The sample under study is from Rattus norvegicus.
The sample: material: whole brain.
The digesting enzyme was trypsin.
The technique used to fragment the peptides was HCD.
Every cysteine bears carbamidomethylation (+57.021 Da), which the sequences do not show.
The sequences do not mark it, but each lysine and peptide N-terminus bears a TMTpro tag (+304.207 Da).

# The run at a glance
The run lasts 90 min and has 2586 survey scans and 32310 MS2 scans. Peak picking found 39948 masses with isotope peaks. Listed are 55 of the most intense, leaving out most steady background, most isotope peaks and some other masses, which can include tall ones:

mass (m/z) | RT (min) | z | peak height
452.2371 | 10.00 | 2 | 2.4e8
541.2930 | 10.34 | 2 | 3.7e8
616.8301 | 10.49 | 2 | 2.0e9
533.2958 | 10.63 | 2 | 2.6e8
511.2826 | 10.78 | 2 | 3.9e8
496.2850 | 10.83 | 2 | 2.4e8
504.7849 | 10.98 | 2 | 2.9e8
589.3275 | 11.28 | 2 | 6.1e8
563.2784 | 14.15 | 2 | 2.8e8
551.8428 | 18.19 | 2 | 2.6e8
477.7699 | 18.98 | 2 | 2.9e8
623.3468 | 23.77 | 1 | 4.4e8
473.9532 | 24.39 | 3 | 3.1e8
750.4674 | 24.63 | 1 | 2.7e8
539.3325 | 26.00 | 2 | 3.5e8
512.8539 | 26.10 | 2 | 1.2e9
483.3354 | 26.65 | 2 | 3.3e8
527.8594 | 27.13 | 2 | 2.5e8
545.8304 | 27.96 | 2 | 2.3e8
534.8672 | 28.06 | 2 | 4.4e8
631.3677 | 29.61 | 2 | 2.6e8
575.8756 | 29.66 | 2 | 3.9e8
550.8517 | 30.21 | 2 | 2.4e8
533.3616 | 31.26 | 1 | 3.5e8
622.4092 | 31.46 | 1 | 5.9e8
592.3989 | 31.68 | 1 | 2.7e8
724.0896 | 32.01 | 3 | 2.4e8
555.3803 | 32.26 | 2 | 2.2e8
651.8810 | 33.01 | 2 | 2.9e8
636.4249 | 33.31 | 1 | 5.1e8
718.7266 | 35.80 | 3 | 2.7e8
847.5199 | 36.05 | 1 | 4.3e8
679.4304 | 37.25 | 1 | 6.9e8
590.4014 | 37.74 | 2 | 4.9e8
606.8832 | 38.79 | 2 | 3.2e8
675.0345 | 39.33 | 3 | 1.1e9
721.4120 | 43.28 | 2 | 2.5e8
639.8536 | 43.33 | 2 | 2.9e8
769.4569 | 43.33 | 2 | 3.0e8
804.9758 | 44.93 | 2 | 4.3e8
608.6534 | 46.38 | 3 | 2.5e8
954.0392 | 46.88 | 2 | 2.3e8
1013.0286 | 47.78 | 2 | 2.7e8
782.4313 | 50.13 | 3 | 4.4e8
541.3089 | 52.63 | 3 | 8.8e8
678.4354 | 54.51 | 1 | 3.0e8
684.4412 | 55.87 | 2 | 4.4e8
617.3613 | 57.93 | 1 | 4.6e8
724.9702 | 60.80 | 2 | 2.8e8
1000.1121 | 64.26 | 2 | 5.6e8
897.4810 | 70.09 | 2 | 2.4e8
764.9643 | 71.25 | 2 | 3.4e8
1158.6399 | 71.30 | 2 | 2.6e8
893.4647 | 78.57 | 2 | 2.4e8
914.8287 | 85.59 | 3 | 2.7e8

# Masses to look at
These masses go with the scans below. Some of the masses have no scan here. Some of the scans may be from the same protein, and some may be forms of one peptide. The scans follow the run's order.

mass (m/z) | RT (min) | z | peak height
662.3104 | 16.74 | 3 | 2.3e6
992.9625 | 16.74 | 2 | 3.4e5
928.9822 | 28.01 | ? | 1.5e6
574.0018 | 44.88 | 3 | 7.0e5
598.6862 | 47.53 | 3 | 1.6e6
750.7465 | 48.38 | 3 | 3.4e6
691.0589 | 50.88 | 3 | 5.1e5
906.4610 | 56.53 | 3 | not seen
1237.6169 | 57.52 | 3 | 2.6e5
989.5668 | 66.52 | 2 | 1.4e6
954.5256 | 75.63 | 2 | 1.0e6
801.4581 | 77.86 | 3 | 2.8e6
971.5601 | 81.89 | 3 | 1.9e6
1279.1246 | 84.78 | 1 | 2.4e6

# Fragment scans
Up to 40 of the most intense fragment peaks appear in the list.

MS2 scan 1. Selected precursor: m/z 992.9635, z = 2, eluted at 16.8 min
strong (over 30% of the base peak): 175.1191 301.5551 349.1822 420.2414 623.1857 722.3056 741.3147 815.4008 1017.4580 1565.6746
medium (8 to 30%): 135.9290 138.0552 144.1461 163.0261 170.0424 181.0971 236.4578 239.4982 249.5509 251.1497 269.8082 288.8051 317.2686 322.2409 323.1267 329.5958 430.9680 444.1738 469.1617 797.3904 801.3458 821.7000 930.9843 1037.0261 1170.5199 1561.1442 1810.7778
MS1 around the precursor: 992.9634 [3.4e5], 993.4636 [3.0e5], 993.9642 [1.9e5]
Putative peptide: DSFAQDSDIHTDSSR
Probability: 90%
Competing matches: n/a
Annotated peaks:
| m/z | ion |
|---|---|
| 175.12 | y1 +R |
| 349.18 | y3 +SS |
| 815.40 | y7 |
| 1017.46 | y9 +SD |
| 1565.67 | y14 |
| 420.24 | b1 +D |
| 1170.52 | b8 |
| 1810.78 | b14 |
| 797.39 | y7-H2O |
| 251.15 | internal-IH |

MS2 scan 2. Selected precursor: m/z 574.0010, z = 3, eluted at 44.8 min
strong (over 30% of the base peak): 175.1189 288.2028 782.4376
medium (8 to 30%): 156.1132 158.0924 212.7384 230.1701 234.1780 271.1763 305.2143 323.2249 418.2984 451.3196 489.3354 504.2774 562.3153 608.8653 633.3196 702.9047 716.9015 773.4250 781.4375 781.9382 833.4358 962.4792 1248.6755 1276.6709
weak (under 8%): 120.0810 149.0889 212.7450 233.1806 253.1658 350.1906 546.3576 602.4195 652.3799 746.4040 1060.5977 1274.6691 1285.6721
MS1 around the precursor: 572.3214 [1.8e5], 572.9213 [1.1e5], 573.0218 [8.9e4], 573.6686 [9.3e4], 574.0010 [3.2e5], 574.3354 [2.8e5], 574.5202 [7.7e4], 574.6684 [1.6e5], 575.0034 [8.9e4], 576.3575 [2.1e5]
Putative peptide: LAIRESIESEIR
Probability: 99%
Competing matches: n/a
Annotated peaks:
| m/z | ion |
|---|---|
| 175.12 | y1 +R |
| 288.20 | y2 +I |
| 504.28 | y4 +SE |
| 633.32 | y5 +E |
| 746.40 | y6 +I |
| 833.44 | y7 +S |
| 962.48 | y8 +E |
| 418.30 | b1 +L |
| 489.34 | b2 +A |
| 602.42 | b3 +I |
| 608.87 | b8^2 |
| 652.38 | b9^2 +S |
| 716.90 | b10^2 +E |
| 158.09 | y1-NH3 |
| 271.18 | y2-NH3 |
| 1285.67 | y11-NH3 |
| 305.21 | intact tag |

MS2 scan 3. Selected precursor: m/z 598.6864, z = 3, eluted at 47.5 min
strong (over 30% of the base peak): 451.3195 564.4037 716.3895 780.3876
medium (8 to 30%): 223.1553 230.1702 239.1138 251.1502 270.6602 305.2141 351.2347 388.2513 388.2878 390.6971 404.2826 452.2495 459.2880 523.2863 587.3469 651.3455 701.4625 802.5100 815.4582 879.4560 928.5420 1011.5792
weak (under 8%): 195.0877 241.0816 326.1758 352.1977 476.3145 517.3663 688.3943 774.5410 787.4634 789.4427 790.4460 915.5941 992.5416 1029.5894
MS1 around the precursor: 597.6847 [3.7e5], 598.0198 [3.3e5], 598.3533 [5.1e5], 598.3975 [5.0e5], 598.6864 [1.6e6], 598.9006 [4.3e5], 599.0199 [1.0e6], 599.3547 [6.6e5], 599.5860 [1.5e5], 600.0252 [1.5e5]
Putative peptide: M(+15.99)AQEVLTHLK
Probability: 99%
Competing matches: n/a
Annotated peaks:
| m/z | ion |
|---|---|
| 451.32 | y1 +K |
| 564.40 | y2 +L |
| 701.46 | y3 +H |
| 351.23 | y3^2 |
| 802.51 | y4 +T |
| 915.59 | y5 +L |
| 452.25 | b1 +M(+15.99) |
| 523.29 | b2 +A |
| 651.35 | b3 +Q |
| 780.39 | b4 +E |
| 879.46 | b5 +V |
| 992.54 | b6 +L |
| 459.29 | b2-CH4SO |
| 587.35 | b3-CH4SO |
| 716.39 | b4-CH4SO |
| 815.46 | b5-CH4SO |
| 928.54 | b6-CH4SO |
| 1029.59 | b7-CH4SO |
| 223.16 | internal-HL-CO |
| 239.11 | internal-TH |
| 251.15 | internal-HL |
| 352.20 | internal-LTH |
| 305.21 | intact tag |

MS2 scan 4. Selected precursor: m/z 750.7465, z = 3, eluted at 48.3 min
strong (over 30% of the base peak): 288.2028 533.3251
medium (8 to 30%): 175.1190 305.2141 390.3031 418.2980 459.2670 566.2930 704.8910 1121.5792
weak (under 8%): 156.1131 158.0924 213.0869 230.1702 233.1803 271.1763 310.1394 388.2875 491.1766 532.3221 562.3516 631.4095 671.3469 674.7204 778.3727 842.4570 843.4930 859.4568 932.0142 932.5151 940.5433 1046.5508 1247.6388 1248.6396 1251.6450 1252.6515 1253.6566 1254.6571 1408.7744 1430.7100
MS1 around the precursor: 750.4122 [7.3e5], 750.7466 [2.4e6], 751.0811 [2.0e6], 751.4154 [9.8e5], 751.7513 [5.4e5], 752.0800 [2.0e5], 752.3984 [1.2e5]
Putative peptide: IDPPDPTKPDYDIR
Probability: 99%
Competing matches: n/a
Annotated peaks:
| m/z | ion |
|---|---|
| 175.12 | y1 +R |
| 288.20 | y2 +I |
| 566.29 | y4 +YD |
| 778.37 | y6 +PD |
| 1408.77 | y9 +PTK |
| 704.89 | y9^2 |
| 859.46 | y12^2 +PPD |
| 418.30 | b1 +I |
| 533.33 | b2 +D |
| 842.46 | b5 +PPD |
| 158.09 | y1-NH3 |
| 271.18 | y2-NH3 |
| 390.30 | a1 |
| 213.09 | internal-DP |
| 310.14 | internal-DPP |
| 491.18 | internal-PDYD |
| 631.41 | internal-PTK |
| 843.49 | internal-PDPTK |
| 940.54 | internal-PPDPTK |
| 305.21 | intact tag |

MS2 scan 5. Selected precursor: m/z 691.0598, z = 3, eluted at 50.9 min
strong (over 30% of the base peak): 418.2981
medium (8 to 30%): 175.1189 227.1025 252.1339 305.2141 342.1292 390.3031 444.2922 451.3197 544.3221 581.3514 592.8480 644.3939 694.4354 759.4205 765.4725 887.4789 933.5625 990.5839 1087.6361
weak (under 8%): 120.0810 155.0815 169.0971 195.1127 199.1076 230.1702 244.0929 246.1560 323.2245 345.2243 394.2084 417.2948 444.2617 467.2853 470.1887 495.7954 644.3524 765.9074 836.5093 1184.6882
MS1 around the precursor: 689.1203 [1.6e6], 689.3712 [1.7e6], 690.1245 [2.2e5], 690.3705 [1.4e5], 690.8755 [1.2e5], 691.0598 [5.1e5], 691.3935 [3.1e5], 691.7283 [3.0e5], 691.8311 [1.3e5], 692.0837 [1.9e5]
Putative peptide: LPEDQPPGPAALHVVAR
Probability: 99%
Competing matches: n/a
Annotated peaks:
| m/z | ion |
|---|---|
| 175.12 | y1 +R |
| 246.16 | y2 +A |
| 345.22 | y3 +V |
| 444.29 | y4 +V |
| 581.35 | y5 +H |
| 694.44 | y6 +L |
| 765.47 | y7 +A |
| 836.51 | y8 +A |
| 933.56 | y9 +P |
| 467.29 | y9^2 |
| 990.58 | y10 +G |
| 495.80 | y10^2 |
| 1087.64 | y11 +P |
| 544.32 | y11^2 |
| 1184.69 | y12 +P |
| 592.85 | y12^2 |
| 418.30 | b1 +L |
| 644.39 | b3 +PE |
| 759.42 | b4 +D |
| 887.48 | b5 +Q |
| 390.30 | a1 |
| 155.08 | internal-PG |
| 169.10 | internal-PA |
| 195.11 | internal-PP |
| 199.11 | internal-PE-CO |
| 227.10 | internal-PE |
| 244.09 | internal-DQ |
| 252.13 | internal-PPG |
| 342.13 | internal-PED |
| 394.21 | internal-PGPAA |
| 470.19 | internal-PEDQ |
| 305.21 | intact tag |

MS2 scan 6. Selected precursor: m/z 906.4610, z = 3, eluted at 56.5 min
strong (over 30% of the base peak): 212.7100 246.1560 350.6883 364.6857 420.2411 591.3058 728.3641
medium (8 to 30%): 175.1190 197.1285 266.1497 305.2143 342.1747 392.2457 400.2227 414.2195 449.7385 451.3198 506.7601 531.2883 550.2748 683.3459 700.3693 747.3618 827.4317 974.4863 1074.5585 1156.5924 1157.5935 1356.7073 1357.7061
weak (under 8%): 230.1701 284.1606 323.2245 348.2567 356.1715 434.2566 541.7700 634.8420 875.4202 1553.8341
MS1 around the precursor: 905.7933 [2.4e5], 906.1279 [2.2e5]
Putative peptide: DGNHGNQAKNSGPAETGDLAR
Probability: 70%
Competing matches: n/a
Annotated peaks:
| m/z | ion |
|---|---|
| 175.12 | y1 +R |
| 246.16 | y2 +A |
| 531.29 | y5 +GDL |
| 266.15 | y5^2 |
| 420.24 | b1 +D |
| 591.31 | b3 +GN |
| 728.36 | b4 +H |
| 364.69 | b4^2 |
| 356.17 | b4-NH3^2 |
| 392.25 | a1 |
| 700.37 | a4 |
| 305.21 | intact tag |

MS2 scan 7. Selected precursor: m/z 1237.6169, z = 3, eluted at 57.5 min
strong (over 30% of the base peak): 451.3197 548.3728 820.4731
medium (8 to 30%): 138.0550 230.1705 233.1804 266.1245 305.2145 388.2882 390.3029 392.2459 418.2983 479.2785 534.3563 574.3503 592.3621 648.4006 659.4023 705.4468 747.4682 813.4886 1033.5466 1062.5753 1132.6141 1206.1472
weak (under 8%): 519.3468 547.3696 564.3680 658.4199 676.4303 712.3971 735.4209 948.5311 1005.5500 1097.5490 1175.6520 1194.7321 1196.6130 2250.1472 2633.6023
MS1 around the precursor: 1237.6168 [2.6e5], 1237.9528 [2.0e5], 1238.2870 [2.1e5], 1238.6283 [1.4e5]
Putative peptide: LTESM(+15.99)TNVLEGDSM(+15.99)DQDVESPVAIHQPK
Probability: 90%
Competing matches: n/a
Annotated peaks:
| m/z | ion |
|---|---|
| 451.32 | y1 +K |
| 548.37 | y2 +P |
| 676.43 | y3 +Q |
| 813.49 | y4 +H |
| 418.30 | b1 +L |
| 519.35 | b2 +T |
| 735.42 | b4 +ES |
| 1097.55 | b7 +M(+15.99)TN |
| 1196.61 | b8 +V |
| 658.42 | y3-H2O |
| 659.40 | y3-NH3 |
| 1033.55 | b7-CH4SO |
| 1132.61 | b8-CH4SO |
| 390.30 | a1 |
| 266.12 | internal-HQ |
| 305.21 | intact tag |

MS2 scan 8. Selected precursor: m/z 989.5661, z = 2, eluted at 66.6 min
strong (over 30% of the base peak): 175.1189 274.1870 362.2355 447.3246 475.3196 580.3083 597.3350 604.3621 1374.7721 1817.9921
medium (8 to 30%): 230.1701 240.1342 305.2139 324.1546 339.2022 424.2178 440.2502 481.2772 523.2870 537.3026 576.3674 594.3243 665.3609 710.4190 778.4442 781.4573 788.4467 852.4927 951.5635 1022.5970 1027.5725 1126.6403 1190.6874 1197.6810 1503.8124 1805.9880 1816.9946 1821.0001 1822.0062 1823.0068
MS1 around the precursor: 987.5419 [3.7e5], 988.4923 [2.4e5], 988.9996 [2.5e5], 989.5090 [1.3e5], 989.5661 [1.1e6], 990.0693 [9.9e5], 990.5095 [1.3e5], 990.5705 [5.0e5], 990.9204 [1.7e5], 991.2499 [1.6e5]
Putative peptide: GLEPSPAAVAALPPEVR
Probability: 99%
Competing matches: n/a
Annotated peaks:
| m/z | ion |
|---|---|
| 175.12 | y1 +R |
| 274.19 | y2 +V |
| 597.34 | y5 +PPE |
| 710.42 | y6 +L |
| 781.46 | y7 +A |
| 852.49 | y8 +A |
| 951.56 | y9 +V |
| 1022.60 | y10 +A |
| 1190.69 | y12 +PA |
| 1374.77 | y14 +PS |
| 1503.81 | y15 +E |
| 362.24 | b1 +G |
| 475.32 | b2 +L |
| 604.36 | b3 +E |
| 788.45 | b5 +PS |
| 1027.57 | b8 +PAA |
| 1126.64 | b9 +V |
| 1197.68 | b10 +A |
| 580.31 | y5-NH3 |
| 447.32 | a2 |
| 576.37 | a3 |
| 240.13 | internal-PAA |
| 324.15 | internal-PPE |
| 339.20 | internal-PAAV |
| 424.22 | internal-PSPAA |
| 481.28 | internal-PAAVAA |
| 523.29 | internal-PSPAAV |
| 305.21 | intact tag |

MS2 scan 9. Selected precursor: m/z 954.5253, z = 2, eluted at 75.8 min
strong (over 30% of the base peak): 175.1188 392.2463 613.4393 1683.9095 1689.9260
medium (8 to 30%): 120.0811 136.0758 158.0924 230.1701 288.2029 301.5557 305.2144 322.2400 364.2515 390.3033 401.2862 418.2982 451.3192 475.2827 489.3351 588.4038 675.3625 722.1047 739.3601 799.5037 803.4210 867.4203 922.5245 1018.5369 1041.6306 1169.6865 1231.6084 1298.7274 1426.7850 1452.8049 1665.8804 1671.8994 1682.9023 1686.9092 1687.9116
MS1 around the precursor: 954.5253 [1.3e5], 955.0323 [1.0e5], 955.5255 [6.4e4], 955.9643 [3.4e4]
Putative peptide: SM(+15.99)AEQIEADVILLR
Probability: 99%
Competing matches: n/a
Annotated peaks:
| m/z | ion |
|---|---|
| 175.12 | y1 +R |
| 288.20 | y2 +L |
| 401.29 | y3 +L |
| 613.44 | y5 +VI |
| 799.50 | y7 +AD |
| 1041.63 | y9 +IE |
| 1169.69 | y10 +Q |
| 1298.73 | y11 +E |
| 392.25 | b1 +S |
| 739.36 | b4 +M(+15.99)AE |
| 867.42 | b5 +Q |
| 158.09 | y1-NH3 |
| 1452.80 | y13-CH4SO |
| 475.28 | b2-CH4SO |
| 675.36 | b4-CH4SO |
| 803.42 | b5-CH4SO |
| 1231.61 | b9-CH4SO |
| 364.25 | a1 |
| 922.52 | precursor-CH4SO^2 |
| 305.21 | intact tag |

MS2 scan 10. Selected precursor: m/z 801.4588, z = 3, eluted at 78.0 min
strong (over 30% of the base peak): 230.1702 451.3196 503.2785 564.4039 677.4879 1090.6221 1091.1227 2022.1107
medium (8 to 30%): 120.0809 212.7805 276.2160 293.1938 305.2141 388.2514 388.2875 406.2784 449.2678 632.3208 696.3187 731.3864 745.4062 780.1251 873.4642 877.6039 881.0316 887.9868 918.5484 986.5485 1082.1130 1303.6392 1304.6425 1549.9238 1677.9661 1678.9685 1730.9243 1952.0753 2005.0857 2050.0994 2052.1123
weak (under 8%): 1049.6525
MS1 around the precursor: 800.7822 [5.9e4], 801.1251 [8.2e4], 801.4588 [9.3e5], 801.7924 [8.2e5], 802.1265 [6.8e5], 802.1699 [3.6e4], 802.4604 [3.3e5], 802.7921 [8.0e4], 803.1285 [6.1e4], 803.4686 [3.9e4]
Putative peptide: M(+15.99)DELQLFRGDTVLLK
Probability: 99%
Competing matches: n/a
Annotated peaks:
| m/z | ion |
|---|---|
| 451.32 | y1 +K |
| 564.40 | y2 +L |
| 677.49 | y3 +L |
| 877.60 | y5 +TV |
| 1049.65 | y7 +GD |
| 918.55 | y13^2 |
| 696.32 | b3 +M(+15.99)DE |
| 503.28 | b2-CH4SO |
| 632.32 | b3-CH4SO |
| 745.41 | b4-CH4SO |
| 873.46 | b5-CH4SO |
| 986.55 | b6-CH4SO |
| 780.13 | precursor-CH4SO^3 |
| 120.08 | imm(F) |
| 305.21 | intact tag |

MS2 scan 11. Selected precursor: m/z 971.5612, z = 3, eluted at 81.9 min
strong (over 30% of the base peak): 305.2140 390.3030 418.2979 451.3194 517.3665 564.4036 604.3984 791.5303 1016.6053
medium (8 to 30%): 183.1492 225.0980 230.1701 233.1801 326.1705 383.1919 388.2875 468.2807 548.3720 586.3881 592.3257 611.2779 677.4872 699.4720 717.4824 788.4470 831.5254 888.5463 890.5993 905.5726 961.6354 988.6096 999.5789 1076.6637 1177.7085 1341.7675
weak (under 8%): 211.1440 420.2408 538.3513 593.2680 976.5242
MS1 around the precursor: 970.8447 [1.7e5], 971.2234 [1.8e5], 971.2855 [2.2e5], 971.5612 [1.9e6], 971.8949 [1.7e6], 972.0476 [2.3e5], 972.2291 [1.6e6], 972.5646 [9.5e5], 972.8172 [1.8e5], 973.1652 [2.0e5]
Putative peptide: IVSINGQPLDGLSHTDAVNLLK
Probability: 99%
Competing matches: n/a
Annotated peaks:
| m/z | ion |
|---|---|
| 451.32 | y1 +K |
| 564.40 | y2 +L |
| 677.49 | y3 +L |
| 791.53 | y4 +N |
| 890.60 | y5 +V |
| 961.64 | y6 +A |
| 1076.66 | y7 +D |
| 1177.71 | y8 +T |
| 418.30 | b1 +I |
| 517.37 | b2 +V |
| 604.40 | b3 +S |
| 717.48 | b4 +I |
| 831.53 | b5 +N |
| 888.55 | b6 +G |
| 1016.61 | b7 +Q |
| 1341.77 | b10 +PLD |
| 976.52 | b16^2 |
| 586.39 | b3-H2O |
| 699.47 | b4-H2O |
| 999.58 | b7-NH3 |
| 390.30 | a1 |
| 988.61 | a7 |
| 183.15 | internal-PL-CO |
| 211.14 | internal-PL |
| 225.10 | internal-SH |
| 326.17 | internal-PLD |
| 383.19 | internal-PLDG |
| 305.21 | intact tag |

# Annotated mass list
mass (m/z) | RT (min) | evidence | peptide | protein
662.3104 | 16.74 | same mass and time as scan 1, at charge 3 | DSFAQDSDIHTDSSR | Acbd5
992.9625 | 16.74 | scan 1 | DSFAQDSDIHTDSSR | Acbd5
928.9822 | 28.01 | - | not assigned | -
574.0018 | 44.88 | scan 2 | LAIRESIESEIR | Vcp
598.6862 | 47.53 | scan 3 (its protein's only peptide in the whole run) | M(+15.99)AQEVLTHLK | Xpo1 (rests on one peptide)
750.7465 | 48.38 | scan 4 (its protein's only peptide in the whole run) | IDPPDPTKPDYDIR | Map2k7 (rests on one peptide)
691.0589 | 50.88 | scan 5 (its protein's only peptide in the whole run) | LPEDQPPGPAALHVVAR | Dchs1 (rests on one peptide)
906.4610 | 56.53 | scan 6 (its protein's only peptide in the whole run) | DGNHGNQAKNSGPAETGDLAR (uncertain) | Uncharacterized protein CXorf49 homolog (Q3KR64), if the peptide is right (rests on one peptide)
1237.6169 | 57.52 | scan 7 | LTESM(+15.99)TNVLEGDSM(+15.99)DQDVESPVAIHQPK | Kcnj6
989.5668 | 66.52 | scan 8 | GLEPSPAAVAALPPEVR | Dip2b
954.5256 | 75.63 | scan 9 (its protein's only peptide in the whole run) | SM(+15.99)AEQIEADVILLR | Gtpbp1 (rests on one peptide)
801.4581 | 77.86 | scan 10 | M(+15.99)DELQLFRGDTVLLK | Vcp
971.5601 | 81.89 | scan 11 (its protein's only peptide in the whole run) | IVSINGQPLDGLSHTDAVNLLK | Patj (rests on one peptide)
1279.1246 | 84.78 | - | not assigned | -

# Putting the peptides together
- Scans 2 and 10: 2 peptides of Transitional endoplasmic reticulum ATPase (Vcp, P46462). These scans cover residues 46-60 and 697-708 of its 806 residues.